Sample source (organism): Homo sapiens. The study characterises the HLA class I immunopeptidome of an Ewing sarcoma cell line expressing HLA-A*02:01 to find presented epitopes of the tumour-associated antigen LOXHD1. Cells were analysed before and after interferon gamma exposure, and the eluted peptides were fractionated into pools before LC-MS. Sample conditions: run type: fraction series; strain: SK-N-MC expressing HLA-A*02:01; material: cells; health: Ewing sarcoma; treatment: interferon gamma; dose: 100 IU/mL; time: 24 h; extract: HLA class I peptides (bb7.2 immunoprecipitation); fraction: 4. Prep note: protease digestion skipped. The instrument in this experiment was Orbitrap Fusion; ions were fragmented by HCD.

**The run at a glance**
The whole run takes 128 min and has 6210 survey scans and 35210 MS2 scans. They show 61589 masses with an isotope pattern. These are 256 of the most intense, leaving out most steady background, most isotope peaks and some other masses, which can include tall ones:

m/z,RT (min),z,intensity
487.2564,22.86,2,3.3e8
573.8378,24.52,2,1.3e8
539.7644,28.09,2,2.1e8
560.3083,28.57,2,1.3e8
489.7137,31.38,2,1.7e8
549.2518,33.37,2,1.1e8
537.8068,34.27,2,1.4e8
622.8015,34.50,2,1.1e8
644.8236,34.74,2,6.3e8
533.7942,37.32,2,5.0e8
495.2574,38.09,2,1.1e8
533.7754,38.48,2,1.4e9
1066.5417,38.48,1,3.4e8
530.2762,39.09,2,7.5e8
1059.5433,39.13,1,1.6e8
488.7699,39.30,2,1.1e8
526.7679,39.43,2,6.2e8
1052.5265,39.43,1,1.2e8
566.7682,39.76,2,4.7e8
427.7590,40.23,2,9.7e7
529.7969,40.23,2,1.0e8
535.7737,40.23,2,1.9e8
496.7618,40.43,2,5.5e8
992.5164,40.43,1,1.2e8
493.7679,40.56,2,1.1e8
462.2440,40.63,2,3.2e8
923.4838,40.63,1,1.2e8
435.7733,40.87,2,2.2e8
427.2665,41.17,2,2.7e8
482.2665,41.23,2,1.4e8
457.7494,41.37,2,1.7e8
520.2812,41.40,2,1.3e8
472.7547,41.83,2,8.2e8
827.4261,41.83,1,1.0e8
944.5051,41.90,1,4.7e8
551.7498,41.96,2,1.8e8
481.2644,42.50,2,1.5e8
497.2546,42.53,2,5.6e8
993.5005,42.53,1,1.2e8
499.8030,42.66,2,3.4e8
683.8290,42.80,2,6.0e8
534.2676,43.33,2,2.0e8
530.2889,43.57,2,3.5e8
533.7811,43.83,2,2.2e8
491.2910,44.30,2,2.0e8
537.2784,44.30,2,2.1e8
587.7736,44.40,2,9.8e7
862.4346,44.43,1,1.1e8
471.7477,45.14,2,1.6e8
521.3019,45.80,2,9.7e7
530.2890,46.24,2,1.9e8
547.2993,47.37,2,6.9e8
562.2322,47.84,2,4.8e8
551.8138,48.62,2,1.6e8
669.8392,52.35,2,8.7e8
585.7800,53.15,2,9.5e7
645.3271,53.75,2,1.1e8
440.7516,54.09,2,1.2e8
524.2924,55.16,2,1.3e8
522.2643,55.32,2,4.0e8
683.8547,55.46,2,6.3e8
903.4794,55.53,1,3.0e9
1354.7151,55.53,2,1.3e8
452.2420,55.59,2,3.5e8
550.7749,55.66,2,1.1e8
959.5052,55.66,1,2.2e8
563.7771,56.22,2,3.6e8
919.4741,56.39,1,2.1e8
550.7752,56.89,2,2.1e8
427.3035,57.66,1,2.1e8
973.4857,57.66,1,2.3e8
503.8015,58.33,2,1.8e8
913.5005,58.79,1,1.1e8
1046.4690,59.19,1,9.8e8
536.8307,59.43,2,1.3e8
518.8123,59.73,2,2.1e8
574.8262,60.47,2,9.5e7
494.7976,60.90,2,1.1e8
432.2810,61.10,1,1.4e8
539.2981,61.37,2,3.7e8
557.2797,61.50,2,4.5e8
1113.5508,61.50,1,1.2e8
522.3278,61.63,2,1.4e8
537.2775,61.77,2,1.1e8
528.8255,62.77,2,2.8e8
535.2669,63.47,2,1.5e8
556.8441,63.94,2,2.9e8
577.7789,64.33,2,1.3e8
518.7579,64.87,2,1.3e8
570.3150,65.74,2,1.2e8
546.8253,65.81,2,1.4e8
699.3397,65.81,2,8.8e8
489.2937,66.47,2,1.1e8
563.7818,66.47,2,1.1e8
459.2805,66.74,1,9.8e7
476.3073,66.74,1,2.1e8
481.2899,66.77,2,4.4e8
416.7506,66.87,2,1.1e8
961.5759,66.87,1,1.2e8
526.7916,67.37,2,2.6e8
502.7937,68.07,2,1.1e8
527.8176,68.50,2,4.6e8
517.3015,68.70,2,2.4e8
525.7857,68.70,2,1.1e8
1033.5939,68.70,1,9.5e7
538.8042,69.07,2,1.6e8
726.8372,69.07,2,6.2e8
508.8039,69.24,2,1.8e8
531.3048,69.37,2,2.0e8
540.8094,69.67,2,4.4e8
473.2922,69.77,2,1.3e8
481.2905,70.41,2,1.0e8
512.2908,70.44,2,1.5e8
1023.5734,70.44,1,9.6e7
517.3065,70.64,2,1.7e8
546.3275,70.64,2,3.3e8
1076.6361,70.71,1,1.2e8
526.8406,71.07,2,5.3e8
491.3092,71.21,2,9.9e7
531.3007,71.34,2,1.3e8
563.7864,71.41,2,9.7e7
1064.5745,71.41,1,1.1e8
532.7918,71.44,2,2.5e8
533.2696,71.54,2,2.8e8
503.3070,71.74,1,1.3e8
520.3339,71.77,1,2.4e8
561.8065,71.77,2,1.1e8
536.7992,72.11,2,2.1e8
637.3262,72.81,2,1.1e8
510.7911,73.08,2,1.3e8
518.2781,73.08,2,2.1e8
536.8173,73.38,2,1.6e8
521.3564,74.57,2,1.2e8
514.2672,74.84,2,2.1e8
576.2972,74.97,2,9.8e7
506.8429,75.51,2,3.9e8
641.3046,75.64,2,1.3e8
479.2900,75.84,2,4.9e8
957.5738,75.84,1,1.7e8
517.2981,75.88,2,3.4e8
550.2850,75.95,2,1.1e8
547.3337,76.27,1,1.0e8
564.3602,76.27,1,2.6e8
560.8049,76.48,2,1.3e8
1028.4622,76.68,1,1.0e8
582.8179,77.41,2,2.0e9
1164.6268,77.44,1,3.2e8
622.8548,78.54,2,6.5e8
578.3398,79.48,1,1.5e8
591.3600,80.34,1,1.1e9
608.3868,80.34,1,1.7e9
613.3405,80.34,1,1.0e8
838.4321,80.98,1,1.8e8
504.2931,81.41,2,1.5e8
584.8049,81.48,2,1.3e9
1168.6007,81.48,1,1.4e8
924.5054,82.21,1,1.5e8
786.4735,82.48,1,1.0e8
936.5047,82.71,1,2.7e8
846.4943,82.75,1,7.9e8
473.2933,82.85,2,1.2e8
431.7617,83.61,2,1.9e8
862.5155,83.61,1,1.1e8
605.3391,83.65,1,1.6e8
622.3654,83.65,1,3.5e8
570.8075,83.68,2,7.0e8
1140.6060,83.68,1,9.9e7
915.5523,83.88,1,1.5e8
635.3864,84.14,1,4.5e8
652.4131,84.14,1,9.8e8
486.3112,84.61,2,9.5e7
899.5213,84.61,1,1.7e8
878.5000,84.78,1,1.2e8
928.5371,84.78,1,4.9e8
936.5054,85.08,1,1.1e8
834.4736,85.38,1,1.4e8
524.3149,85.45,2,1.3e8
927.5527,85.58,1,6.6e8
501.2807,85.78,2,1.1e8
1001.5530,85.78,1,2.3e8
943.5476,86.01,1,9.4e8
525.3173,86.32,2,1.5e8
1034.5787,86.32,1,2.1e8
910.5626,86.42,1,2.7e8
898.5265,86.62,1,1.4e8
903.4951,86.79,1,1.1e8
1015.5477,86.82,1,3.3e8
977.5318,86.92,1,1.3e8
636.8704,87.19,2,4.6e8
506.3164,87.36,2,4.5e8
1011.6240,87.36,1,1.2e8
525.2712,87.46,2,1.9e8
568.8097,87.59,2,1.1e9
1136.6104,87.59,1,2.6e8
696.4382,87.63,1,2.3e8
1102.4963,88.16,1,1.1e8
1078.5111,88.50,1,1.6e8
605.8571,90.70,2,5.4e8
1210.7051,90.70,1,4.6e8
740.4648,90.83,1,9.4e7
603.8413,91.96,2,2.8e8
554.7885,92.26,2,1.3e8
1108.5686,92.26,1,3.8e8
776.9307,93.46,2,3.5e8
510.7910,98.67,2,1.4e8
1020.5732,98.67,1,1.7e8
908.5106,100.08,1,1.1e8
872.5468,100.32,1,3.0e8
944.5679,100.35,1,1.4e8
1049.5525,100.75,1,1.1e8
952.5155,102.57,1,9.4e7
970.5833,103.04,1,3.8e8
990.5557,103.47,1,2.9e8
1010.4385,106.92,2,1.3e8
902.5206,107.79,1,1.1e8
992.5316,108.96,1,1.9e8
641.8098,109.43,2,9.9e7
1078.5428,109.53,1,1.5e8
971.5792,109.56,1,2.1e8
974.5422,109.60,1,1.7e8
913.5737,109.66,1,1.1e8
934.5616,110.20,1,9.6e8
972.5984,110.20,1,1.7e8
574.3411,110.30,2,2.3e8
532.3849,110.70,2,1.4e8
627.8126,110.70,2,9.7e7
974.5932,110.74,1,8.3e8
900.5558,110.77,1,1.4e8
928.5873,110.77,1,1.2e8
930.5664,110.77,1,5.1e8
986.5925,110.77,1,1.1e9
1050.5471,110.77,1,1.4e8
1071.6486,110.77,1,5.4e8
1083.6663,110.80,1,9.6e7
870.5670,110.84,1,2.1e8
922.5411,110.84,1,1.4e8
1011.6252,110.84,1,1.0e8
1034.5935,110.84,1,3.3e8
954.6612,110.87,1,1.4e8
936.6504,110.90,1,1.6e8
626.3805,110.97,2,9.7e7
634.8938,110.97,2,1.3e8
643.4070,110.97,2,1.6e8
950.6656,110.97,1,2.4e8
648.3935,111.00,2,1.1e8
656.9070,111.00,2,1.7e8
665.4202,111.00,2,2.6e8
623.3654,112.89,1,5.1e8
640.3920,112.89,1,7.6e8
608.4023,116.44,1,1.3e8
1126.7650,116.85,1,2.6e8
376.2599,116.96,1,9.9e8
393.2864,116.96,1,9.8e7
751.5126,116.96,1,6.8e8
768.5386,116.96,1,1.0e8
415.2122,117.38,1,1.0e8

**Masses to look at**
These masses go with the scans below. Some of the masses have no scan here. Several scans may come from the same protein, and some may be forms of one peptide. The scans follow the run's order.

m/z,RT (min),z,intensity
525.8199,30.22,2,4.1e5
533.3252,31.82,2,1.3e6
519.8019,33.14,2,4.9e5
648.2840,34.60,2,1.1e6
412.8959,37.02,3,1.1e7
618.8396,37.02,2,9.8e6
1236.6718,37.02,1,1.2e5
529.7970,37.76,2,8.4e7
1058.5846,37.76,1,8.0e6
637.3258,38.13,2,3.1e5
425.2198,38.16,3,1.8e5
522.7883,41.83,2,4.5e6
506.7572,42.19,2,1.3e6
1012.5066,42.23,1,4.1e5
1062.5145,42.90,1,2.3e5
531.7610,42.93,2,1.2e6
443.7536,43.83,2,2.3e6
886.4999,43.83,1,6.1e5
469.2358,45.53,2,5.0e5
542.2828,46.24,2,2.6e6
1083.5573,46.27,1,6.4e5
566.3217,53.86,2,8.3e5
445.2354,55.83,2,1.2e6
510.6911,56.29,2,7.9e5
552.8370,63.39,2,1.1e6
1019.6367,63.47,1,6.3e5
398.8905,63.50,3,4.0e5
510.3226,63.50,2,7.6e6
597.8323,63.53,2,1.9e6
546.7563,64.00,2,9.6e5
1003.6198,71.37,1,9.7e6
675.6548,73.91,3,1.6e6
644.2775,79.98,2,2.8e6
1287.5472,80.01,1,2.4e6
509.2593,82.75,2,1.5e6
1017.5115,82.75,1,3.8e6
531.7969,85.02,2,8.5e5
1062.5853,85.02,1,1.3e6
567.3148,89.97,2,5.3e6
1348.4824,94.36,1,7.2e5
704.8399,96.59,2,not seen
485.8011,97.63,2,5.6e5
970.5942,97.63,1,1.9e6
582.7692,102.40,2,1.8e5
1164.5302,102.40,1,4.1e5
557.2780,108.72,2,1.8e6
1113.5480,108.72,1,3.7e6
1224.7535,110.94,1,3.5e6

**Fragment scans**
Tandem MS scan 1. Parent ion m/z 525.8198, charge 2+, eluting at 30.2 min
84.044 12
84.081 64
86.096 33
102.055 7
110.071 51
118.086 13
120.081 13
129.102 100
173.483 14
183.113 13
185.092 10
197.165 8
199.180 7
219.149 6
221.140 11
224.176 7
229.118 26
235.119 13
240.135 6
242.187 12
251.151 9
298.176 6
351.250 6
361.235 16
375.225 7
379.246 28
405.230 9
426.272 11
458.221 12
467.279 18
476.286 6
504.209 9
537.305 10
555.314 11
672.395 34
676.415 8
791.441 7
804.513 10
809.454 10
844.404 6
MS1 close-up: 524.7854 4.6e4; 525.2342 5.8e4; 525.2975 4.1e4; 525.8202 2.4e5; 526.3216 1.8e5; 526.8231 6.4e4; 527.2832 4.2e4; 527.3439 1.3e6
Proposed peptide: KIHPSLKEV
Certainty: firm
Fragment ions: 118.086 -> y1 +V | 375.225 -> y3 +KE | 672.395 -> y6 +PSL | 809.454 -> y7 +H | 405.230 -> y7 2+ | 242.187 -> b2 +KI | 379.246 -> b3 +H | 676.415 -> b6 +PSL | 804.513 -> b7 +K | 467.279 -> b8 2+ +E | 229.118 -> y2-H2O | 791.441 -> y7-H2O | 224.176 -> b2-H2O | 361.235 -> b3-H2O | 351.250 -> a3 | 185.092 -> PS internal | 235.119 -> HP internal | 251.151 -> IH internal | 298.176 -> PSL internal | 426.272 -> PSLK internal | 555.314 -> PSLKE internal | 84.044 -> Imm-E-H2O | 84.081 -> Imm-K-NH3 | 86.096 -> Imm-L/I | 102.055 -> Imm-E | 110.071 -> Imm-H

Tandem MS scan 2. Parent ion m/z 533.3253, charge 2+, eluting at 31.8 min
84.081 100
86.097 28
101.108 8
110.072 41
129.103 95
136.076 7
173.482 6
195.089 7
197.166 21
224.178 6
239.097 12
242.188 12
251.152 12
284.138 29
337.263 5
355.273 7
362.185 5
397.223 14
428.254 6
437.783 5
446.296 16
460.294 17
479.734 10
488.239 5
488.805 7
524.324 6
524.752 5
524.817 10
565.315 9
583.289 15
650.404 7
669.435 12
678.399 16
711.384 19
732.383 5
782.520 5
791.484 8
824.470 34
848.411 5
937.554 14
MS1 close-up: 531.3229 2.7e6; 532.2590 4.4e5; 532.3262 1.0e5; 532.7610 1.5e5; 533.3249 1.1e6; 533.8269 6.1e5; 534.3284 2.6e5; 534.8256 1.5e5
Proposed peptide: KLLKADLHGA
Certainty: firm
Fragment ions: 284.138 -> y3 +HGA | 397.223 -> y4 +L | 583.289 -> y6 +AD | 711.384 -> y7 +K | 824.470 -> y8 +L | 937.554 -> y9 +L | 242.188 -> b2 +KL | 355.273 -> b3 +L | 669.435 -> b6 +KAD | 782.520 -> b7 +L | 460.294 -> b8 2+ +H | 488.805 -> b9 2+ +G | 224.178 -> b2-H2O | 337.263 -> b3-H2O | 101.108 -> a1 | 524.324 -> parent-H2O 2+ | 524.817 -> parent-NH3 2+ | 195.089 -> HG internal | 251.152 -> LH internal | 428.254 -> LKAD internal | 84.081 -> Imm-K-NH3 | 86.097 -> Imm-L/I | 110.072 -> Imm-H

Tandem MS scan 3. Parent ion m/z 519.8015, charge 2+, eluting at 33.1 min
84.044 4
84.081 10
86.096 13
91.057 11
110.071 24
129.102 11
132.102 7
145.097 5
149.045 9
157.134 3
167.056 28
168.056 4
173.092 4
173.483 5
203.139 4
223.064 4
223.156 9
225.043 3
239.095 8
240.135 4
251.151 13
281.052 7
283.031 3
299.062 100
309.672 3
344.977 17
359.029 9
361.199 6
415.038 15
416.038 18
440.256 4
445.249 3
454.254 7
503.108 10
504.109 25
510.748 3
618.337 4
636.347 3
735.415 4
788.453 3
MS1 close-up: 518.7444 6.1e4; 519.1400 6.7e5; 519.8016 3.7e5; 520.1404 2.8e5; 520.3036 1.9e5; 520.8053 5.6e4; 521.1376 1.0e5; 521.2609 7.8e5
Proposed peptide: HLQKEVTAI
Certainty: firm
Fragment ions: 132.102 -> y1 +I | 203.139 -> y2 +A | 788.453 -> y7 | 251.151 -> b2 +HL | 636.347 -> b5 +QKE | 735.415 -> b6 +V | 454.254 -> b8 2+ +TA | 361.199 -> b3-H2O | 618.337 -> b5-H2O | 309.672 -> b5-H2O 2+ | 445.249 -> b8-H2O 2+ | 223.156 -> a2 | 84.044 -> Imm-E-H2O | 84.081 -> Imm-K-NH3 | 86.096 -> Imm-L/I | 110.071 -> Imm-H

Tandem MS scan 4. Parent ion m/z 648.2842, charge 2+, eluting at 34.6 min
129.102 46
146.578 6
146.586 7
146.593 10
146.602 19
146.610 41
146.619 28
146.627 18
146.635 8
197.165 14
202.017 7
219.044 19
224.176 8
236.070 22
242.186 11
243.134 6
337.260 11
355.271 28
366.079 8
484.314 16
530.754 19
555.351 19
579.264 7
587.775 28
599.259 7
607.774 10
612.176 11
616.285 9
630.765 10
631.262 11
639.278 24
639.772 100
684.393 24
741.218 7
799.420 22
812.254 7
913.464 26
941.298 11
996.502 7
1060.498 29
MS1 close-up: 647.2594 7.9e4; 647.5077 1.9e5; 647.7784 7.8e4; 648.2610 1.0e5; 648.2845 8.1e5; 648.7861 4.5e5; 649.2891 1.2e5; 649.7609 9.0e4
Proposed peptide: KLIEAEDNM(ox)NC
Certainty: firm
Fragment ions: 236.070 -> y2 +NC | 612.176 -> y5 +DNM(ox) | 741.218 -> y6 +E | 812.254 -> y7 +A | 941.298 -> y8 +E | 242.186 -> b2 +KL | 355.271 -> b3 +I | 484.314 -> b4 +E | 555.351 -> b5 +A | 684.393 -> b6 +E | 799.420 -> b7 +D | 913.464 -> b8 +N | 1060.498 -> b9 +M(ox) | 530.754 -> b9 2+ | 587.775 -> b10 2+ +N | 219.044 -> y2-NH3 | 366.079 -> y3-NH3 | 224.176 -> b2-H2O | 337.260 -> b3-H2O | 996.502 -> b9-CH4SO | 579.264 -> b10-NH3 2+ | 616.285 -> parent-CH4SO 2+ | 639.278 -> parent-H2O 2+ | 639.772 -> parent-NH3 2+ | 243.134 -> IE internal

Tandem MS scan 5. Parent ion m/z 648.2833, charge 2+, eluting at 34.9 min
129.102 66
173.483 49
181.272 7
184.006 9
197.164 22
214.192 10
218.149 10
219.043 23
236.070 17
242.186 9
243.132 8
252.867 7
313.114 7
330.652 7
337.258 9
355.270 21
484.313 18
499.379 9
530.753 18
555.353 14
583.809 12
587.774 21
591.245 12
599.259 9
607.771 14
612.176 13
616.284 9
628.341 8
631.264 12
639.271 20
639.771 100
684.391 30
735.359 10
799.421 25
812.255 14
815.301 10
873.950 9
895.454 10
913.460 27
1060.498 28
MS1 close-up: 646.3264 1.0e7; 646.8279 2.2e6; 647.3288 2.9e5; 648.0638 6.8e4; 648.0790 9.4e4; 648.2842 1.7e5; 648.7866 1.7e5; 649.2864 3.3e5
The same precursor as scan 4 and at about the same time. Shared peaks include scan 4's b7, b8, b9, b9 2+, b10 2+, y2, y5 and y7.
Proposed peptide: KLIEAEDNM(ox)NC
Certainty: firm
Fragment ions: 236.070 -> y2 +NC | 612.176 -> y5 +DNM(ox) | 812.255 -> y7 +AE | 242.186 -> b2 +KL | 355.270 -> b3 +I | 484.313 -> b4 +E | 555.353 -> b5 +A | 684.391 -> b6 +E | 799.421 -> b7 +D | 913.460 -> b8 +N | 1060.498 -> b9 +M(ox) | 530.753 -> b9 2+ | 587.774 -> b10 2+ +N | 219.043 -> y2-NH3 | 337.258 -> b3-H2O | 895.454 -> b8-H2O | 214.192 -> a2 | 616.284 -> parent-CH4SO 2+ | 639.771 -> parent-NH3 2+ | 243.132 -> IE internal

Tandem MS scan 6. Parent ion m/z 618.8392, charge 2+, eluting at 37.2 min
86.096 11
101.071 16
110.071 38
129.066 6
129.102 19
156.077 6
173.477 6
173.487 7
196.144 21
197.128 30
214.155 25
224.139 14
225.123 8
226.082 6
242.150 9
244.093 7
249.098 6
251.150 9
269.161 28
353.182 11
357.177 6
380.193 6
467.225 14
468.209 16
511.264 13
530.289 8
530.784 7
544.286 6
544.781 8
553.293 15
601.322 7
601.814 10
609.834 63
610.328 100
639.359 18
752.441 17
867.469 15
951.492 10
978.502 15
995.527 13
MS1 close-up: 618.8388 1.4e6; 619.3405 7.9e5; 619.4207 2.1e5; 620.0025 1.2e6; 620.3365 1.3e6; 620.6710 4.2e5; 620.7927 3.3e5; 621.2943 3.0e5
Proposed peptide: QLQDLKNQHL
Certainty: firm
Fragment ions: 269.161 -> y2 +HL | 511.264 -> y4 +NQ | 639.359 -> y5 +K | 752.441 -> y6 +L | 867.469 -> y7 +D | 995.527 -> y8 +Q | 242.150 -> b2 +QL | 553.293 -> b9 2+ | 251.150 -> y2-H2O | 380.193 -> y3-NH3 | 978.502 -> y8-NH3 | 224.139 -> b2-H2O | 225.123 -> b2-NH3 | 353.182 -> b3-NH3 | 467.225 -> b4-H2O | 468.209 -> b4-NH3 | 951.492 -> b8-NH3 | 544.286 -> b9-H2O 2+ | 544.781 -> b9-NH3 2+ | 101.071 -> a1 | 214.155 -> a2 | 609.834 -> parent-H2O 2+ | 610.328 -> parent-NH3 2+ | 244.093 -> QD internal | 357.177 -> LQD internal | 86.096 -> Imm-L/I | 110.071 -> Imm-H

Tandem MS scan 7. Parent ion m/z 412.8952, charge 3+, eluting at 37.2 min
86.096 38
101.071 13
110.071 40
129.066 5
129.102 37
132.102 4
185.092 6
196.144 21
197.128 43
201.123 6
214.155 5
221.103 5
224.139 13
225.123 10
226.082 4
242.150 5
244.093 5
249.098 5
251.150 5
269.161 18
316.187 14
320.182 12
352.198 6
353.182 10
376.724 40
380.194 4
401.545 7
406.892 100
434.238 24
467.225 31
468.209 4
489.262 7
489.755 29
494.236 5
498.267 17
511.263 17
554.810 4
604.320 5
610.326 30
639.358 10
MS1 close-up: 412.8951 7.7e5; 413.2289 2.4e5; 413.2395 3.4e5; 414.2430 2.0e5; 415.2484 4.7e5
The same neutral mass as scan 6, at another charge and at about the same time. Shared peaks include scan 6's b2, y2, y4 and y5.
Proposed peptide: QLQDLKNQHL
Certainty: firm
Fragment ions: 132.102 -> y1 +L | 269.161 -> y2 +H | 511.263 -> y4 +NQ | 639.358 -> y5 +K | 320.182 -> y5 2+ | 376.724 -> y6 2+ +L | 434.238 -> y7 2+ +D | 498.267 -> y8 2+ +Q | 554.810 -> y9 2+ +L | 242.150 -> b2 +QL | 251.150 -> y2-H2O | 380.194 -> y3-NH3 | 494.236 -> y4-NH3 | 489.262 -> y8-H2O 2+ | 489.755 -> y8-NH3 2+ | 224.139 -> b2-H2O | 225.123 -> b2-NH3 | 352.198 -> b3-H2O | 353.182 -> b3-NH3 | 467.225 -> b4-H2O | 468.209 -> b4-NH3 | 101.071 -> a1 | 214.155 -> a2 | 406.892 -> parent-H2O 3+ | 244.093 -> QD internal | 86.096 -> Imm-L/I | 110.071 -> Imm-H

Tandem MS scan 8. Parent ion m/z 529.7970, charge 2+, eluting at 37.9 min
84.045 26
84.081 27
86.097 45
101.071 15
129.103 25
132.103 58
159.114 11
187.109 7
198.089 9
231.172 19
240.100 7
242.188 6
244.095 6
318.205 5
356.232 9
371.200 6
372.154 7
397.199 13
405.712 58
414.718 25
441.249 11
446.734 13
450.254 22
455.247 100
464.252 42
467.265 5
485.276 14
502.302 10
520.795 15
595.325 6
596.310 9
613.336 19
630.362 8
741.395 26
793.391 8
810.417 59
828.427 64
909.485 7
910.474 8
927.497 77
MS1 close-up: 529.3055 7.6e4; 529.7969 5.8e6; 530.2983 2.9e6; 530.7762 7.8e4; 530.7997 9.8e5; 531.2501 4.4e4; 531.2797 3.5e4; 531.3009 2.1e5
Proposed peptide: KLNEQQSVL
Certainty: firm
Fragment ions: 132.103 -> y1 +L | 231.172 -> y2 +V | 318.205 -> y3 +S | 242.188 -> b2 +KL | 356.232 -> b3 +N | 485.276 -> b4 +E | 613.336 -> b5 +Q | 741.395 -> b6 +Q | 371.200 -> b6 2+ | 828.427 -> b7 +S | 414.718 -> b7 2+ | 927.497 -> b8 +V | 464.252 -> b8 2+ | 467.265 -> b4-H2O | 595.325 -> b5-H2O | 596.310 -> b5-NH3 | 810.417 -> b7-H2O | 405.712 -> b7-H2O 2+ | 909.485 -> b8-H2O | 910.474 -> b8-NH3 | 455.247 -> b8-H2O 2+ | 520.795 -> parent-H2O 2+ | 159.114 -> SV-CO internal | 187.109 -> SV internal | 244.095 -> NE internal | 372.154 -> NEQ internal | 84.045 -> Imm-E-H2O | 84.081 -> Imm-K-NH3 | 86.097 -> Imm-L/I | 101.071 -> Imm-Q

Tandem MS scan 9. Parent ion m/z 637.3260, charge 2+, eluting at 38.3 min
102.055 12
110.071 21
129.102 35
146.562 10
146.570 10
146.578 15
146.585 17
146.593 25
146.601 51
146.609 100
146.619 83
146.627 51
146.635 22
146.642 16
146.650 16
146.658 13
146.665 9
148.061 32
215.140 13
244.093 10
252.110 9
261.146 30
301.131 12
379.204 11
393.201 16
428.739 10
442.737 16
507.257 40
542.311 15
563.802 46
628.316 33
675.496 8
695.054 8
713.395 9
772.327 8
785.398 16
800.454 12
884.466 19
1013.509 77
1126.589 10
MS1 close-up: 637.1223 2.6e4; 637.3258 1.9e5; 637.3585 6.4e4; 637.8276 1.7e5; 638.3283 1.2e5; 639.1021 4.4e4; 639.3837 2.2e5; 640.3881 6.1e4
Proposed peptide: KLYHNEVEIE
Certainty: good
Fragment ions: 148.061 -> y1 +E | 261.146 -> y2 +I | 542.311 -> b4 | 785.398 -> b6 +NE | 393.201 -> b6 2+ | 884.466 -> b7 +V | 442.737 -> b7 2+ | 1013.509 -> b8 +E | 507.257 -> b8 2+ | 1126.589 -> b9 +I | 563.802 -> b9 2+ | 628.316 -> parent-H2O 2+ | 102.055 -> Imm-E | 110.071 -> Imm-H

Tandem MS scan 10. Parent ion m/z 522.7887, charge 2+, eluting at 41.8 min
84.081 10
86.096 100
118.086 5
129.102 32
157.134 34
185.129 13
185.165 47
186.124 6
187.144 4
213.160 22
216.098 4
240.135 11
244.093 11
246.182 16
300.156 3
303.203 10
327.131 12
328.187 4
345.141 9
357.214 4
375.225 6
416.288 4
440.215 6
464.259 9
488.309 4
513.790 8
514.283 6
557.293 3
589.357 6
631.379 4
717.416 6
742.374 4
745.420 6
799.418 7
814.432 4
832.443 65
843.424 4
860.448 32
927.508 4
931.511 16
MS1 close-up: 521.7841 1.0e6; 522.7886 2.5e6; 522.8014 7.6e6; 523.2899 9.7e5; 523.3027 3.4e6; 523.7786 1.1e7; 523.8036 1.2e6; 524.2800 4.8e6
Proposed peptide: ALDNTNIGKV
Certainty: firm
Fragment ions: 118.086 -> y1 +V | 246.182 -> y2 +K | 303.203 -> y3 +G | 416.288 -> y4 +I | 631.379 -> y6 +TN | 745.420 -> y7 +N | 860.448 -> y8 +D | 185.129 -> b2 +AL | 300.156 -> b3 +D | 742.374 -> b7 | 843.424 -> y8-NH3 | 157.134 -> a2 | 186.124 -> GK internal | 216.098 -> NT internal | 84.081 -> Imm-K-NH3 | 86.096 -> Imm-L/I
Likely interfering peptide: IVDQTIEKV, 2+, precursor 522.80. Ions: 213.160 -> b2 | 328.187 -> b3 | 375.225 -> y3 | 488.309 -> y4 | 557.293 -> b5 | 589.357 -> y5 | 717.416 -> y6 | 799.418 -> b7 | 832.443 -> y7 | 931.511 -> y8

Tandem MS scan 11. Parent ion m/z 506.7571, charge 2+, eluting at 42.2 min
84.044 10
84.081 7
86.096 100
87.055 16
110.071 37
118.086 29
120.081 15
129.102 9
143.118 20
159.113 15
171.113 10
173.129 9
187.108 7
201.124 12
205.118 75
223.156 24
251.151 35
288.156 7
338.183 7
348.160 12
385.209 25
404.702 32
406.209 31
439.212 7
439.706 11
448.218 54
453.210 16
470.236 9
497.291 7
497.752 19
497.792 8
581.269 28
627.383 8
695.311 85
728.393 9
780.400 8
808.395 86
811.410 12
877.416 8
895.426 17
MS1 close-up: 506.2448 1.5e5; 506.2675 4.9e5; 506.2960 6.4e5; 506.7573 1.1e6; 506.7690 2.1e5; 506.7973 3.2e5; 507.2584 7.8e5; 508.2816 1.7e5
Proposed peptide: HLSDQNLSV
Certainty: firm
Fragment ions: 118.086 -> y1 +V | 205.118 -> y2 +S | 251.151 -> b2 +HL | 338.183 -> b3 +S | 453.210 -> b4 +D | 581.269 -> b5 +Q | 695.311 -> b6 +N | 348.160 -> b6 2+ | 808.395 -> b7 +L | 404.702 -> b7 2+ | 895.426 -> b8 +S | 448.218 -> b8 2+ | 187.108 -> y2-H2O | 877.416 -> b8-H2O | 439.212 -> b8-H2O 2+ | 439.706 -> b8-NH3 2+ | 223.156 -> a2 | 780.400 -> a7 | 497.752 -> parent-H2O 2+ | 173.129 -> LS-CO internal | 201.124 -> LS internal | 84.044 -> Imm-Q-NH3 | 86.096 -> Imm-L/I | 87.055 -> Imm-N | 110.071 -> Imm-H
Likely interfering peptide: GLLNKTPPTA, 2+, precursor 506.30. Ions: 171.113 -> b2 | 288.156 -> y3 | 385.209 -> y4 | 627.383 -> b6 | 728.393 -> y7

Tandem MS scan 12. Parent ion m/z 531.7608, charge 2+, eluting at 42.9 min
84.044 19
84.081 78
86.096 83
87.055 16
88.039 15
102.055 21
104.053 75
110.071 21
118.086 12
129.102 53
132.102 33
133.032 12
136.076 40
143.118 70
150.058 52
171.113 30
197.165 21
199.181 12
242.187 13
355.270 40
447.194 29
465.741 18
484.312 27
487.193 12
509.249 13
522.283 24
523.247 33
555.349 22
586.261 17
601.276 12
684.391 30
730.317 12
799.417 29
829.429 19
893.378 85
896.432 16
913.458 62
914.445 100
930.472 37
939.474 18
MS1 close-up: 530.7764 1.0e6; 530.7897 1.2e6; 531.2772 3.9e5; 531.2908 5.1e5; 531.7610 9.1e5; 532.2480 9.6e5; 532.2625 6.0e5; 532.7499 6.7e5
Relative to scan 5, this peptide measures about 233.05 Da lighter. Recurring here: that scan's b2, b3, b4, b5, b6, b7 and b8.
Proposed peptide: KLIEAEDNM
Certainty: firm
Fragment ions: 150.058 -> y1 +M | 242.187 -> b2 +KL | 355.270 -> b3 +I | 484.312 -> b4 +E | 555.349 -> b5 +A | 684.391 -> b6 +E | 799.417 -> b7 +D | 913.458 -> b8 +N | 896.432 -> b8-NH3 | 523.247 -> parent-NH3 2+ | 84.044 -> Imm-E-H2O | 84.081 -> Imm-K-NH3 | 86.096 -> Imm-L/I | 87.055 -> Imm-N | 88.039 -> Imm-D | 102.055 -> Imm-E | 104.053 -> Imm-M

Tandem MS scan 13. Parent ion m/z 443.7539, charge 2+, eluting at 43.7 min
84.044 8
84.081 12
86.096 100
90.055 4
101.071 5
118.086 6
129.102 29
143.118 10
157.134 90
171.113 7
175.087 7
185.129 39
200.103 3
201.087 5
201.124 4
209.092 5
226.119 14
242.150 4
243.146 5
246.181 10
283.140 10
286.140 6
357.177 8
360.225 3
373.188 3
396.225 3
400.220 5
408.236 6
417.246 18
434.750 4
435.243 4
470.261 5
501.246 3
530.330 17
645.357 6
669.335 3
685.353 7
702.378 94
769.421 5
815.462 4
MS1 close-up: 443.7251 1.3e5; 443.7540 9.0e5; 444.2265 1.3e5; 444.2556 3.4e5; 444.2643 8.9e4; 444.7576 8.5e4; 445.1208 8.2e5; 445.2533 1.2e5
Proposed peptide: ALGDIGNKV
Certainty: firm
Fragment ions: 118.086 -> y1 +V | 246.181 -> y2 +K | 360.225 -> y3 +N | 417.246 -> y4 +G | 530.330 -> y5 +I | 645.357 -> y6 +D | 702.378 -> y7 +G | 815.462 -> y8 +L | 408.236 -> y8 2+ | 185.129 -> b2 +AL | 242.150 -> b3 +G | 357.177 -> b4 +D | 470.261 -> b5 +I | 769.421 -> b8 +GNK | 400.220 -> y4-NH3 | 685.353 -> y7-NH3 | 157.134 -> a2 | 434.750 -> parent-H2O 2+ | 435.243 -> parent-NH3 2+ | 143.118 -> LG-CO internal | 171.113 -> LG internal | 243.146 -> NK internal | 286.140 -> LGD internal | 84.081 -> Imm-K-NH3 | 86.096 -> Imm-L/I

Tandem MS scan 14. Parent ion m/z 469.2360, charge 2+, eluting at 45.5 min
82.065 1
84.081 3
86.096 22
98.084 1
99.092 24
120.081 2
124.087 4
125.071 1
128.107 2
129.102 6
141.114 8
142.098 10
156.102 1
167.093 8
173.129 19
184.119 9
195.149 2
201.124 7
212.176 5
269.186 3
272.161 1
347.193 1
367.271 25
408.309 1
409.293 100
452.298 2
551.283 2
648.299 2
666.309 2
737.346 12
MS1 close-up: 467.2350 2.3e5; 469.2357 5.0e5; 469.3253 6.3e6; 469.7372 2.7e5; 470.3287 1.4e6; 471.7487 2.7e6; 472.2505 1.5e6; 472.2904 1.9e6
Proposed peptide: SIADGFKEA
Certainty: firm
Fragment ions: 347.193 -> y3 +KEA | 551.283 -> y5 +GF | 666.309 -> y6 +D | 737.346 -> y7 +A | 201.124 -> b2 +SI | 272.161 -> b3 +A | 648.299 -> y6-H2O | 173.129 -> a2 | 84.081 -> Imm-K-NH3 | 86.096 -> Imm-L/I | 120.081 -> Imm-F

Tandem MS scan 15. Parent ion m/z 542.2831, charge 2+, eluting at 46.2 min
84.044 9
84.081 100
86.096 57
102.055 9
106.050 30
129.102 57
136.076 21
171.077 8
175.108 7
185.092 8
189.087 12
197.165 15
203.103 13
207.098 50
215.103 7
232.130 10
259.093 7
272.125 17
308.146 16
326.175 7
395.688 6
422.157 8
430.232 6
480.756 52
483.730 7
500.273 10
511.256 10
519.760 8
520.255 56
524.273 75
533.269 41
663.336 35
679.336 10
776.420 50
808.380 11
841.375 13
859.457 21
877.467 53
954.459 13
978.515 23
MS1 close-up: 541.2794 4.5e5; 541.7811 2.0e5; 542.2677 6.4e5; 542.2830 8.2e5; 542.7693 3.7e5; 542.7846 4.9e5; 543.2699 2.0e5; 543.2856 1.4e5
Proposed peptide: KLEEYITTS
Certainty: firm
Fragment ions: 106.050 -> y1 +S | 207.098 -> y2 +T | 308.146 -> y3 +T | 500.273 -> b4 | 663.336 -> b5 +Y | 776.420 -> b6 +I | 877.467 -> b7 +T | 978.515 -> b8 +T | 189.087 -> y2-H2O | 859.457 -> b7-H2O | 430.232 -> b7-H2O 2+ | 480.756 -> b8-H2O 2+ | 175.108 -> TT-CO internal | 185.092 -> TT-H2O internal | 203.103 -> TT internal | 259.093 -> EE internal | 422.157 -> EEY internal | 84.044 -> Imm-E-H2O | 84.081 -> Imm-K-NH3 | 86.096 -> Imm-L/I | 102.055 -> Imm-E | 136.076 -> Imm-Y

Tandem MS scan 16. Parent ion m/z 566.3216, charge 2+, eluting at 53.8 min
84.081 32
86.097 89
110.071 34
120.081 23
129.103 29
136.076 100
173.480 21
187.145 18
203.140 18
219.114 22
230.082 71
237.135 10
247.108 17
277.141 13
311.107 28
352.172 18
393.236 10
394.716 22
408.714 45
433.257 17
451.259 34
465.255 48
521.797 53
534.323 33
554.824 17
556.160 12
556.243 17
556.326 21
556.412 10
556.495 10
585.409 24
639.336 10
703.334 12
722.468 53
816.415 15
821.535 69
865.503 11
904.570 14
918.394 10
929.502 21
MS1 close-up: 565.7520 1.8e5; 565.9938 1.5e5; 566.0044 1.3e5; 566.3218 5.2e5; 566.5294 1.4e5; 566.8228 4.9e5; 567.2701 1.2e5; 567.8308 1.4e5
Proposed peptide: YM(ox)VHRLLLA
Certainty: firm
Fragment ions: 203.140 -> y2 +LA | 585.409 -> y5 +RLL | 722.468 -> y6 +H | 821.535 -> y7 +V | 311.107 -> b2 +YM(ox) | 703.334 -> b5 +VHR | 352.172 -> b5 2+ | 816.415 -> b6 +L | 408.714 -> b6 2+ | 929.502 -> b7 +L | 465.255 -> b7 2+ | 521.797 -> b8 2+ +L | 904.570 -> y8-CH4SO | 247.108 -> b2-CH4SO | 639.336 -> b5-CH4SO | 865.503 -> b7-CH4SO | 534.323 -> parent-CH4SO 2+ | 237.135 -> VH internal | 393.236 -> VHR internal | 86.097 -> Imm-L/I | 110.071 -> Imm-H | 136.076 -> Imm-Y

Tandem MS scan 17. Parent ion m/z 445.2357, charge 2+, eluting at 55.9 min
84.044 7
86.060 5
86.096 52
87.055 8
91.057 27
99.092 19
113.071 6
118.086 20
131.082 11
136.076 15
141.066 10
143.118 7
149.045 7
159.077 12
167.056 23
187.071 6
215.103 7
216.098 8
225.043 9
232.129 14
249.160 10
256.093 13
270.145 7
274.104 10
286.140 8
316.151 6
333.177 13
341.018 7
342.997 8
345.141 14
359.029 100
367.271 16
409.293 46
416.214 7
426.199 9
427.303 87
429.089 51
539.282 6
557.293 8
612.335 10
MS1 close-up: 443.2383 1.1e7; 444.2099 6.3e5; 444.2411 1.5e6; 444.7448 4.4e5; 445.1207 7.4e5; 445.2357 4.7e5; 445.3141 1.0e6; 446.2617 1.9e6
Proposed peptide: GTDAVITNV
Certainty: firm
Fragment ions: 118.086 -> y1 +V | 232.129 -> y2 +N | 333.177 -> y3 +T | 159.077 -> b2 +GT | 274.104 -> b3 +D | 345.141 -> b4 +A | 557.293 -> b6 +VI | 215.103 -> y2-NH3 | 316.151 -> y3-NH3 | 141.066 -> b2-H2O | 256.093 -> b3-H2O | 426.199 -> b5-H2O | 539.282 -> b6-H2O | 131.082 -> a2 | 286.140 -> DAV internal | 86.096 -> Imm-L/I | 87.055 -> Imm-N

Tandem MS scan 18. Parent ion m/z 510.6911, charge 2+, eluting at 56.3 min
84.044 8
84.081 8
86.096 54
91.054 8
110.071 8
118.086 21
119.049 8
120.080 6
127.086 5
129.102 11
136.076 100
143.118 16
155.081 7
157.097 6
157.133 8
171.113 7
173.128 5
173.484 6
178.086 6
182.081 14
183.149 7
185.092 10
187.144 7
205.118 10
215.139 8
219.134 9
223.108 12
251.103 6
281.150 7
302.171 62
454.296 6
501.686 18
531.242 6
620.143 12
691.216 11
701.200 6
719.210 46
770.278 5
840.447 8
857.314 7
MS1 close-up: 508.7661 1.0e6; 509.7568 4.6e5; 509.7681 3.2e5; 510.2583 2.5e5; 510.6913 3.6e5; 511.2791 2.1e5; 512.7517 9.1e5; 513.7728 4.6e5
Proposed peptide: no confident match

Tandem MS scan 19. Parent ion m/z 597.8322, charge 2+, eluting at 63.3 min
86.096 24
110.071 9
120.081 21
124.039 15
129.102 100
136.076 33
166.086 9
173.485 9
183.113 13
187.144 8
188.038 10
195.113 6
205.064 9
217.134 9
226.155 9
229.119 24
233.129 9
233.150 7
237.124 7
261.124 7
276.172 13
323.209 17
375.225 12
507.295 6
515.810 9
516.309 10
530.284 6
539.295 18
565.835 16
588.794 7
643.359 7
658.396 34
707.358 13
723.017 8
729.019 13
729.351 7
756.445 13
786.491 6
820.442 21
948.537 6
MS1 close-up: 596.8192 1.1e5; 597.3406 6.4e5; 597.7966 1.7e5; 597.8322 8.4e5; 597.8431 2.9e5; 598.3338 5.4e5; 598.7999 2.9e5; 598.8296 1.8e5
Proposed peptide: GM(ox)FKNLLKEV
Certainty: firm
Fragment ions: 375.225 -> y3 +KEV | 205.064 -> b2 +GM(ox) | 707.358 -> b6 | 820.442 -> b7 +L | 948.537 -> b8 +K | 539.295 -> b9 2+ +E | 229.119 -> y2-H2O | 643.359 -> b6-CH4SO | 756.445 -> b7-CH4SO | 530.284 -> b9-H2O 2+ | 565.835 -> parent-CH4SO 2+ | 86.096 -> Imm-L/I | 120.081 -> Imm-F

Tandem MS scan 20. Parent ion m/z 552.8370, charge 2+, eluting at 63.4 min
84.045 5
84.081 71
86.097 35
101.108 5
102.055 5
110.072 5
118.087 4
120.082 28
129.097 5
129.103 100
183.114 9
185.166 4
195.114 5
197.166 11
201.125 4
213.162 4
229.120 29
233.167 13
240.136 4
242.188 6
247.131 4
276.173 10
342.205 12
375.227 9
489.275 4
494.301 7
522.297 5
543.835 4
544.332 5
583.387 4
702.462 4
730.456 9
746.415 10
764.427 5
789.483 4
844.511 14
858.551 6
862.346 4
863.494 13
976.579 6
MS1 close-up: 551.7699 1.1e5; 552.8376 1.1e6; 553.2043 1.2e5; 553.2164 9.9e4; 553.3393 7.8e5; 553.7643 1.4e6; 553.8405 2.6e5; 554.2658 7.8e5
Proposed peptide: KIVELFKEV
Certainty: firm
Fragment ions: 118.087 -> y1 +V | 247.131 -> y2 +E | 375.227 -> y3 +K | 522.297 -> y4 +F | 764.427 -> y6 +EL | 863.494 -> y7 +V | 976.579 -> y8 +I | 242.188 -> b2 +KI | 583.387 -> b5 +VEL | 730.456 -> b6 +F | 858.551 -> b7 +K | 494.301 -> b8 2+ +E | 229.120 -> y2-H2O | 746.415 -> y6-H2O | 101.108 -> a1 | 702.462 -> a6 | 543.835 -> parent-H2O 2+ | 544.332 -> parent-NH3 2+ | 342.205 -> IVE internal | 489.275 -> VELF internal | 84.045 -> Imm-E-H2O | 84.081 -> Imm-K-NH3 | 86.097 -> Imm-L/I | 102.055 -> Imm-E | 120.082 -> Imm-F

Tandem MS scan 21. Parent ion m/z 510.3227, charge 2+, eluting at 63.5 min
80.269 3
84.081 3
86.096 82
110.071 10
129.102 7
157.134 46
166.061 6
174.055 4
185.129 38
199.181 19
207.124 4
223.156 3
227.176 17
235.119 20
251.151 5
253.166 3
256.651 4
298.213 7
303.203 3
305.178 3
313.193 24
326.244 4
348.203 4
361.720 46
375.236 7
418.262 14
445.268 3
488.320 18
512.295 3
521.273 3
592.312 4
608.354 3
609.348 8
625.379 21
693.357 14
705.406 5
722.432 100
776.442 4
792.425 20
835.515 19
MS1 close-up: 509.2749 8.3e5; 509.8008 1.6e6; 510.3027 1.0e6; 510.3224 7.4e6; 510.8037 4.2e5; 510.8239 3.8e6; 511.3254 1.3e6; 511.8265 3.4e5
Proposed peptide: AILPHLRSL
Certainty: firm
Fragment ions: 375.236 -> y3 +RSL | 488.320 -> y4 +L | 625.379 -> y5 +H | 313.193 -> y5 2+ | 722.432 -> y6 +P | 361.720 -> y6 2+ | 835.515 -> y7 +L | 418.262 -> y7 2+ | 185.129 -> b2 +AI | 298.213 -> b3 +L | 608.354 -> y5-NH3 | 705.406 -> y6-NH3 | 157.134 -> a2 | 199.181 -> IL-CO internal | 207.124 -> PH-CO internal | 223.156 -> HL-CO internal | 227.176 -> IL internal | 235.119 -> PH internal | 251.151 -> HL internal | 348.203 -> LPH internal | 86.096 -> Imm-L/I | 110.071 -> Imm-H

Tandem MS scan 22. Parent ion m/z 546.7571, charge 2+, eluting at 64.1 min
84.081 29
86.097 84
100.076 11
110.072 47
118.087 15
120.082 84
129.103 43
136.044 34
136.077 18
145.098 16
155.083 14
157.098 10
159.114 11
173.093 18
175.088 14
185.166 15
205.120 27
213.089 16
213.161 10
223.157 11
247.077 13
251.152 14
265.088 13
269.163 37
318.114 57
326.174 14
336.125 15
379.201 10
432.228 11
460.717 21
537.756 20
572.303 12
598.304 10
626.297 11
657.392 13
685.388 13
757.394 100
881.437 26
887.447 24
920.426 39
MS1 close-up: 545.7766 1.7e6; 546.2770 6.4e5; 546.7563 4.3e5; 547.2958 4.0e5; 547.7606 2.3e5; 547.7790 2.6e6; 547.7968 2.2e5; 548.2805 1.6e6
Proposed peptide: no peptide assigned

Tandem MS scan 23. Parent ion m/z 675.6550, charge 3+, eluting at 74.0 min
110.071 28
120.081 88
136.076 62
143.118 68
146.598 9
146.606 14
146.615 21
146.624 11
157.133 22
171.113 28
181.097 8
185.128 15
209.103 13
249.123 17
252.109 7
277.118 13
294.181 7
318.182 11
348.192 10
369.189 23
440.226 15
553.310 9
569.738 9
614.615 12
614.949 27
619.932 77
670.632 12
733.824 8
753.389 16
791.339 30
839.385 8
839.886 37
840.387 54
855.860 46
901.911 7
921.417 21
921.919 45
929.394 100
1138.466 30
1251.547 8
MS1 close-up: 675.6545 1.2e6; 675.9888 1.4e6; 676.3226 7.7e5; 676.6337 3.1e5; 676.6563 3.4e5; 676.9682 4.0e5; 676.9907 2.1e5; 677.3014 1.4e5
Proposed peptide: none found

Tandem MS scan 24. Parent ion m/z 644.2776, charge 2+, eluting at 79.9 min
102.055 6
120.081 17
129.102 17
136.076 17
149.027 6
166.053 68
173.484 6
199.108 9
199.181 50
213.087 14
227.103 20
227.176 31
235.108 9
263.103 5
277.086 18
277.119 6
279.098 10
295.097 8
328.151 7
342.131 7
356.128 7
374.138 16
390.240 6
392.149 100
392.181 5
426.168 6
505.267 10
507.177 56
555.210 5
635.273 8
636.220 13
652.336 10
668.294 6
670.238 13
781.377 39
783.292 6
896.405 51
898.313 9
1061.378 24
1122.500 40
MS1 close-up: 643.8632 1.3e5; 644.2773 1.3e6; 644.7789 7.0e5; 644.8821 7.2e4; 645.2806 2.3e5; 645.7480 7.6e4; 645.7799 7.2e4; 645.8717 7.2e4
Proposed peptide: IIYDFEDPEM(ox)
Certainty: firm
Fragment ions: 166.053 -> y1 +M(ox) | 295.097 -> y2 +E | 392.149 -> y3 +P | 507.177 -> y4 +D | 636.220 -> y5 +E | 783.292 -> y6 +F | 898.313 -> y7 +D | 1061.378 -> y8 +Y | 227.176 -> b2 +II | 390.240 -> b3 +Y | 505.267 -> b4 +D | 652.336 -> b5 +F | 781.377 -> b6 +E | 896.405 -> b7 +D | 1122.500 -> b9 +PE | 277.086 -> y2-H2O | 328.151 -> y3-CH4SO | 374.138 -> y3-H2O | 199.181 -> a2 | 635.273 -> parent-H2O 2+ | 199.108 -> PE-CO internal | 213.087 -> DP internal | 227.103 -> PE internal | 235.108 -> DF-CO internal | 263.103 -> DF internal | 277.119 -> FE internal | 279.098 -> YD internal | 342.131 -> EDP internal | 392.181 -> IYD internal | 426.168 -> YDF internal | 555.210 -> YDFE internal | 102.055 -> Imm-E | 120.081 -> Imm-F | 136.076 -> Imm-Y

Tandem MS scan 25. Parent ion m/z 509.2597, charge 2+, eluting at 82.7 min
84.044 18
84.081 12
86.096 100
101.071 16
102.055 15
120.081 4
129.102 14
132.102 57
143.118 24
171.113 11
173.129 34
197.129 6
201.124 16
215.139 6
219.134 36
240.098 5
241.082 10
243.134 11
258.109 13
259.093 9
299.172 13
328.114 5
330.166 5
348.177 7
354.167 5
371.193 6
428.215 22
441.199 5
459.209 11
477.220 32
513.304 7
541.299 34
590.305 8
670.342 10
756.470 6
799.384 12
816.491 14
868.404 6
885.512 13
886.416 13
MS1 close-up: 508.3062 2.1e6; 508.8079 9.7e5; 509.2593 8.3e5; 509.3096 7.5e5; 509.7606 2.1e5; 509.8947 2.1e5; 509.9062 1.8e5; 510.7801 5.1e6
Proposed peptide: GLQEIEESL
Certainty: firm
Fragment ions: 132.102 -> y1 +L | 219.134 -> y2 +S | 348.177 -> y3 +E | 477.220 -> y4 +E | 590.305 -> y5 +I | 171.113 -> b2 +GL | 299.172 -> b3 +Q | 428.215 -> b4 +E | 541.299 -> b5 +I | 670.342 -> b6 +E | 799.384 -> b7 +E | 886.416 -> b8 +S | 201.124 -> y2-H2O | 330.166 -> y3-H2O | 459.209 -> y4-H2O | 868.404 -> b8-H2O | 143.118 -> a2 | 513.304 -> a5 | 215.139 -> EI-CO internal | 240.098 -> QE-H2O internal | 241.082 -> EE-H2O internal | 243.134 -> EI internal | 258.109 -> QE internal | 259.093 -> EE internal | 371.193 -> LQE internal | 84.044 -> Imm-E-H2O | 86.096 -> Imm-L/I | 101.071 -> Imm-Q | 102.055 -> Imm-E

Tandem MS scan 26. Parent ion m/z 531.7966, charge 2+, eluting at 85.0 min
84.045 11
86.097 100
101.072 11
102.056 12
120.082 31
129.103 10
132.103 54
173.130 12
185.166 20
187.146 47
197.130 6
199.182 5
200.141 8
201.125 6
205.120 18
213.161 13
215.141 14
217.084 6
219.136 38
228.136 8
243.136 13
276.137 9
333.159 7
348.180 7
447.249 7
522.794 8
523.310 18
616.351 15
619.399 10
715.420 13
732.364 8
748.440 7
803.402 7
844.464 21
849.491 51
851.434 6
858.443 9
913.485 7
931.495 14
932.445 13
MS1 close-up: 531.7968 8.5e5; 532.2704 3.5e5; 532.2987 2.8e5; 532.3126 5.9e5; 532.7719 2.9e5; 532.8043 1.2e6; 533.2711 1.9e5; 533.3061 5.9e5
Proposed peptide: LVFQGAVESI
Certainty: firm
Fragment ions: 132.103 -> y1 +I | 219.136 -> y2 +S | 348.180 -> y3 +E | 447.249 -> y4 +V | 213.161 -> b2 +LV | 616.351 -> b6 | 715.420 -> b7 +V | 844.464 -> b8 +E | 931.495 -> b9 +S | 201.125 -> y2-H2O | 913.485 -> b9-H2O | 185.166 -> a2 | 522.794 -> parent-H2O 2+ | 217.084 -> ES internal | 228.136 -> GAV internal | 276.137 -> FQ internal | 333.159 -> FQG internal | 84.045 -> Imm-E-H2O | 86.097 -> Imm-L/I | 101.072 -> Imm-Q | 102.056 -> Imm-E | 120.082 -> Imm-F

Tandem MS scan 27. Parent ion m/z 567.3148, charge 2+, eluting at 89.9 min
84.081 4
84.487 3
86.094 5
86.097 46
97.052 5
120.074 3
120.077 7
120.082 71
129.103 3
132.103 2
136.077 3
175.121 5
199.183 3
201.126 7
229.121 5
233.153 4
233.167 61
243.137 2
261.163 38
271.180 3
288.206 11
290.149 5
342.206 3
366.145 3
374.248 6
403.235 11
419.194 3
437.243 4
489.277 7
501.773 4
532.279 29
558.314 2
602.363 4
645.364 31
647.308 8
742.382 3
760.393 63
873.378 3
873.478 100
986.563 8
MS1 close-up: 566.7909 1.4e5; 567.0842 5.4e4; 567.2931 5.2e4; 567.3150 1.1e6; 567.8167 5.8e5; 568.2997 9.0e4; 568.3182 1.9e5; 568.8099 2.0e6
Proposed peptide: FLLDIEDRI
Certainty: firm
Fragment ions: 132.103 -> y1 +I | 288.206 -> y2 +R | 403.235 -> y3 +D | 532.279 -> y4 +E | 645.364 -> y5 +I | 760.393 -> y6 +D | 873.478 -> y7 +L | 437.243 -> y7 2+ | 986.563 -> y8 +L | 261.163 -> b2 +FL | 374.248 -> b3 +L | 489.277 -> b4 +D | 602.363 -> b5 +I | 501.773 -> b8 2+ +EDR | 271.180 -> y2-NH3 | 742.382 -> y6-H2O | 233.167 -> a2 | 558.314 -> parent-H2O 2+ | 201.126 -> LD-CO internal | 229.121 -> LD internal | 243.137 -> IE internal | 342.206 -> LLD internal | 86.097 -> Imm-L/I | 120.082 -> Imm-F

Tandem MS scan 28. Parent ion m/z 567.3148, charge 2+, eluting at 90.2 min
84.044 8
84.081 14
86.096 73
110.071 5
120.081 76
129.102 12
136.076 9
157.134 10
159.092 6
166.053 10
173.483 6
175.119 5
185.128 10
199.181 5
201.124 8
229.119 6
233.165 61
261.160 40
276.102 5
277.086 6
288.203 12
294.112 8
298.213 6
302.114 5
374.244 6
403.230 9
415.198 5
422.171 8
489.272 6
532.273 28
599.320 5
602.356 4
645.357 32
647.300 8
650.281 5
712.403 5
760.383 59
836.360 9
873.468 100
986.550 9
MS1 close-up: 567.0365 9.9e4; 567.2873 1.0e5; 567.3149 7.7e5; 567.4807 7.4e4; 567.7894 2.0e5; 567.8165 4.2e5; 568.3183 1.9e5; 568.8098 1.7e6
The same precursor as scan 27 and at about the same time. The peaks in common include scan 27's b5, y2, y3, y4, y5, y6, y7 and y8.
Proposed peptide: FLLDIEDRI
Certainty: firm
Fragment ions: 288.203 -> y2 +RI | 403.230 -> y3 +D | 532.273 -> y4 +E | 645.357 -> y5 +I | 760.383 -> y6 +D | 873.468 -> y7 +L | 986.550 -> y8 +L | 261.160 -> b2 +FL | 374.244 -> b3 +L | 489.272 -> b4 +D | 602.356 -> b5 +I | 233.165 -> a2 | 201.124 -> LD-CO internal | 229.119 -> LD internal | 84.044 -> Imm-E-H2O | 86.096 -> Imm-L/I | 120.081 -> Imm-F
Likely interfering peptide: ALIWDIQQM(ox), 2+, precursor 567.29. Ions: 166.053 -> y1 | 185.128 -> b2 | 294.112 -> y2 | 298.213 -> b3 | 422.171 -> y3 | 599.320 -> b5 | 650.281 -> y5 | 712.403 -> b6 | 836.360 -> y6

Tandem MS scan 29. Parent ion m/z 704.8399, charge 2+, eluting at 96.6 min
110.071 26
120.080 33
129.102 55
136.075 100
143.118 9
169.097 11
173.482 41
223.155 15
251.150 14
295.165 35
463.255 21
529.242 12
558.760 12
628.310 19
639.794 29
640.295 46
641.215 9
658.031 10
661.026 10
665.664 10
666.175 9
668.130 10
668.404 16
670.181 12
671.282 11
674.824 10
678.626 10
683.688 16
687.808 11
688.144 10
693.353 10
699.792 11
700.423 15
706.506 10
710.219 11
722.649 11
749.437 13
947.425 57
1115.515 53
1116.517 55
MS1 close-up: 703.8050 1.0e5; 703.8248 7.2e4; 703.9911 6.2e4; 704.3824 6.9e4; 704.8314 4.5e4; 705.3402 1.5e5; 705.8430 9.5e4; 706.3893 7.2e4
Proposed peptide: unassigned
Several fragments fit a peptide of similar m/z: HLYDVFGDPAYL, 2+, precursor 705.34. Ions: 251.150 -> b2 | 295.165 -> y2 | 463.255 -> y4 | 529.242 -> b4 | 628.310 -> b5 | 947.425 -> b8 | 1115.515 -> b10

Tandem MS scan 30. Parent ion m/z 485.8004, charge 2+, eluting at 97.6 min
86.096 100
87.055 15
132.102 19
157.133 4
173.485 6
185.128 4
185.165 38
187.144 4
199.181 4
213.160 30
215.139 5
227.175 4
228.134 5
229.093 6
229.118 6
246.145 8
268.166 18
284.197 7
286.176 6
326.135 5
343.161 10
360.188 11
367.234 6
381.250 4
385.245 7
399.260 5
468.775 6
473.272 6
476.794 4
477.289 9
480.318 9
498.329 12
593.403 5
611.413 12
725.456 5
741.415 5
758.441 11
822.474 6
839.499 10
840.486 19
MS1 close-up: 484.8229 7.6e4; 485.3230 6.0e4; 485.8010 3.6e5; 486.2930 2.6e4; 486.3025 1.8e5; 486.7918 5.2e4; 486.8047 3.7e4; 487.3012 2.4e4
Proposed peptide: VLATLLNNL
Certainty: firm
Fragment ions: 132.102 -> y1 +L | 246.145 -> y2 +N | 360.188 -> y3 +N | 473.272 -> y4 +L | 758.441 -> y7 +ATL | 213.160 -> b2 +VL | 284.197 -> b3 +A | 385.245 -> b4 +T | 498.329 -> b5 +L | 611.413 -> b6 +L | 725.456 -> b7 +N | 839.499 -> b8 +N | 228.134 -> y2-H2O | 229.118 -> y2-NH3 | 343.161 -> y3-NH3 | 741.415 -> y7-NH3 | 367.234 -> b4-H2O | 480.318 -> b5-H2O | 593.403 -> b6-H2O | 822.474 -> b8-NH3 | 185.165 -> a2 | 476.794 -> parent-H2O 2+ | 477.289 -> parent-NH3 2+ | 157.133 -> LA-CO internal | 185.128 -> LA internal | 187.144 -> TL-CO internal | 199.181 -> LL-CO internal | 215.139 -> TL internal | 227.175 -> LL internal | 229.093 -> NN internal | 268.166 -> LAT-H2O internal | 286.176 -> LAT internal | 399.260 -> LATL internal | 86.096 -> Imm-L/I | 87.055 -> Imm-N

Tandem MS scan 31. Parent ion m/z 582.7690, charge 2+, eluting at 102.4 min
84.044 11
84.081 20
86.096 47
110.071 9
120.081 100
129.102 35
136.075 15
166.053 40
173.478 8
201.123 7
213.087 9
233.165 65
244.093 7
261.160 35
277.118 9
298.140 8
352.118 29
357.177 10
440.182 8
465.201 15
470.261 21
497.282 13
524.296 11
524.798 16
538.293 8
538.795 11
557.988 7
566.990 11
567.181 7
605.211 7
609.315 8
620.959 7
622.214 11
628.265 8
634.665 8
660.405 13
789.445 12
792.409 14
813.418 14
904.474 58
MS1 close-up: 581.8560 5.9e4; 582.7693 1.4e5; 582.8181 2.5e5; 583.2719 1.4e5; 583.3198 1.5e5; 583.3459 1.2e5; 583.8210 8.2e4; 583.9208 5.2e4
Proposed peptide: FLFEYIGEM(ox)
Certainty: firm
Fragment ions: 166.053 -> y1 +M(ox) | 352.118 -> y3 +GE | 465.201 -> y4 +I | 628.265 -> y5 +Y | 261.160 -> b2 +FL | 813.418 -> b6 | 233.165 -> a2 | 277.118 -> FE internal | 440.182 -> FEY internal | 84.044 -> Imm-E-H2O | 86.096 -> Imm-L/I | 120.081 -> Imm-F | 136.075 -> Imm-Y

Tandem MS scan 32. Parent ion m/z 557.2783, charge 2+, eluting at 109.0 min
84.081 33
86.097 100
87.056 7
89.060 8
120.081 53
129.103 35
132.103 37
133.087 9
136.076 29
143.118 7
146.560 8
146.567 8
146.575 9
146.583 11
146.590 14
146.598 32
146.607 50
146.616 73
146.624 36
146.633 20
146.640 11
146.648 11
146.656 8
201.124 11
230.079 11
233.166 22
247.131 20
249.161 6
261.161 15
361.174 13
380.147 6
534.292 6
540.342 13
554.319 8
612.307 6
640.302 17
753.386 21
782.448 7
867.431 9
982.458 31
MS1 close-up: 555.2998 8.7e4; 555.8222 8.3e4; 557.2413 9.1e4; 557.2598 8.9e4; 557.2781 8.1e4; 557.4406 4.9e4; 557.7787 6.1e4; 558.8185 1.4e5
Proposed peptide: FLTDYLNDL
Certainty: firm
Fragment ions: 132.103 -> y1 +L | 247.131 -> y2 +D | 361.174 -> y3 +N | 261.161 -> b2 +FL | 640.302 -> b5 +TDY | 753.386 -> b6 +L | 867.431 -> b7 +N | 982.458 -> b8 +D | 233.166 -> a2 | 612.307 -> a5 | 230.079 -> ND internal | 380.147 -> TDY internal | 86.097 -> Imm-L/I | 87.056 -> Imm-N | 120.081 -> Imm-F | 136.076 -> Imm-Y

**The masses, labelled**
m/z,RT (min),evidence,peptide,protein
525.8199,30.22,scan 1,KIHPSLKEV,SOS2
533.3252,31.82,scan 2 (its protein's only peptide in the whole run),KLLKADLHGA,POP4 (rests on one peptide)
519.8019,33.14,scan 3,HLQKEVTAI,SMC1A
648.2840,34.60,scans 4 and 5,KLIEAEDNM(ox)NC,SNRPD3
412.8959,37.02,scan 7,QLQDLKNQHL,SMC1A
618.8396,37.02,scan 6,QLQDLKNQHL,SMC1A
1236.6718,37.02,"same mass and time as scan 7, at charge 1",QLQDLKNQHL,SMC1A
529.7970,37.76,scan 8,KLNEQQSVL,SMC1A
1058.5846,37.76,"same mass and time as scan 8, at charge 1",KLNEQQSVL,SMC1A
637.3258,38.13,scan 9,KLYHNEVEIE,SMC1A
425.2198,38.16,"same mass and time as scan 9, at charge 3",KLYHNEVEIE,SMC1A
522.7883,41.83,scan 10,ALDNTNIGKV,SMC1A (or a close relative)
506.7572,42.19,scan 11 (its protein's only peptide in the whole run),HLSDQNLSV,APLF (rests on one peptide)
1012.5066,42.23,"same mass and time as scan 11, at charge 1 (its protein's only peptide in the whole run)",HLSDQNLSV,APLF (rests on one peptide)
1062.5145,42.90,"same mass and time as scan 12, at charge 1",KLIEAEDNM,SNRPD3
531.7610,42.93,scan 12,KLIEAEDNM,SNRPD3
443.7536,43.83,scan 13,ALGDIGNKV,CCNB1
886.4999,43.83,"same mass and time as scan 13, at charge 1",ALGDIGNKV,CCNB1
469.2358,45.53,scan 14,SIADGFKEA,SOS2
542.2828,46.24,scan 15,KLEEYITTS,SMC1A
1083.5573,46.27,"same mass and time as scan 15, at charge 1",KLEEYITTS,SMC1A
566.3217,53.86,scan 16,YM(ox)VHRLLLA,POLR2B
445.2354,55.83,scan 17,GTDAVITNV,BCOR
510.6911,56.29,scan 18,not assigned,-
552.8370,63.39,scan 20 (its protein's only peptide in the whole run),KIVELFKEV,HERC4 (rests on one peptide)
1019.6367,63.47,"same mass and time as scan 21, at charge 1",AILPHLRSL,SF3B1
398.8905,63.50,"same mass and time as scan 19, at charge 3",GM(ox)FKNLLKEV,POLR2B
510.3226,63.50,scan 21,AILPHLRSL,SF3B1
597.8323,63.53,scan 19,GM(ox)FKNLLKEV,POLR2B
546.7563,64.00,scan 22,not assigned,-
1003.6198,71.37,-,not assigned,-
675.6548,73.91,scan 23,not assigned,-
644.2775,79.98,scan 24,IIYDFEDPEM(ox),POLR2B
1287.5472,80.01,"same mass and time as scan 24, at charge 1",IIYDFEDPEM(ox),POLR2B
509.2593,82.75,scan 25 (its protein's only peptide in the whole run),GLQEIEESL,MITD1 (rests on one peptide)
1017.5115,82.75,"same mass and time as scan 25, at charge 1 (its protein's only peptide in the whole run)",GLQEIEESL,MITD1 (rests on one peptide)
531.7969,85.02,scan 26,LVFQGAVESI,SMC1A
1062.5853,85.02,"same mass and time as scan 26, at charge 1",LVFQGAVESI,SMC1A
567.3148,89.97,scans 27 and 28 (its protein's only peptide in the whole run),FLLDIEDRI,BAZ1A (rests on one peptide)
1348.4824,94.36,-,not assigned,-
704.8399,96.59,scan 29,not assigned,-
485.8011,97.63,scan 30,VLATLLNNL,SF3B1
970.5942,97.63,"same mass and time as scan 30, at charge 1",VLATLLNNL,SF3B1
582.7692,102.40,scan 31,FLFEYIGEM(ox),SF3B1
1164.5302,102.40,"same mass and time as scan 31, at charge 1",FLFEYIGEM(ox),SF3B1
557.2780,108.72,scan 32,FLTDYLNDL,BCOR
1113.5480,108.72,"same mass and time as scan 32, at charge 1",FLTDYLNDL,BCOR
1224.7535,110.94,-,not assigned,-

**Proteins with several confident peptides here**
- Scans 1 and 14: 2 peptides of Son of sevenless homolog 2 (SOS2, Q07890). These scans cover residues 109-117 and 324-332 of its 1332 residues.
- Scans 3, 6, 7, 8, 9, 10, 15 and 26: 7 peptides of Structural maintenance of chromosomes protein 1A (SMC1A, Q14683). These scans cover residues 134-143, 227-236, 437-445, 869-878, 907-915, 1009-1017 and 1161-1170 of its 1233 residues. 1 of the peptides could also come from a close relative.
- Scans 4, 5 and 12: 2 peptides of Small nuclear ribonucleoprotein Sm D3 (SNRPD3, P62318). These scans cover residues 31-41 of its 126 residues.
- Scans 16, 19 and 24: 3 peptides of DNA-directed RNA polymerase II subunit RPB2 (POLR2B, P30876). These scans cover residues 288-297, 367-375 and 406-415 of its 1174 residues.
- Scans 17 and 32: 2 peptides of BCL-6 corepressor (BCOR, Q6W2J9). These scans cover residues 549-557 and 1578-1586 of its 1755 residues.
- Scans 21, 30 and 31: 3 peptides of Splicing factor 3B subunit 1 (SF3B1, O75533). These scans cover residues 678-686, 1093-1101 and 1153-1161 of its 1304 residues.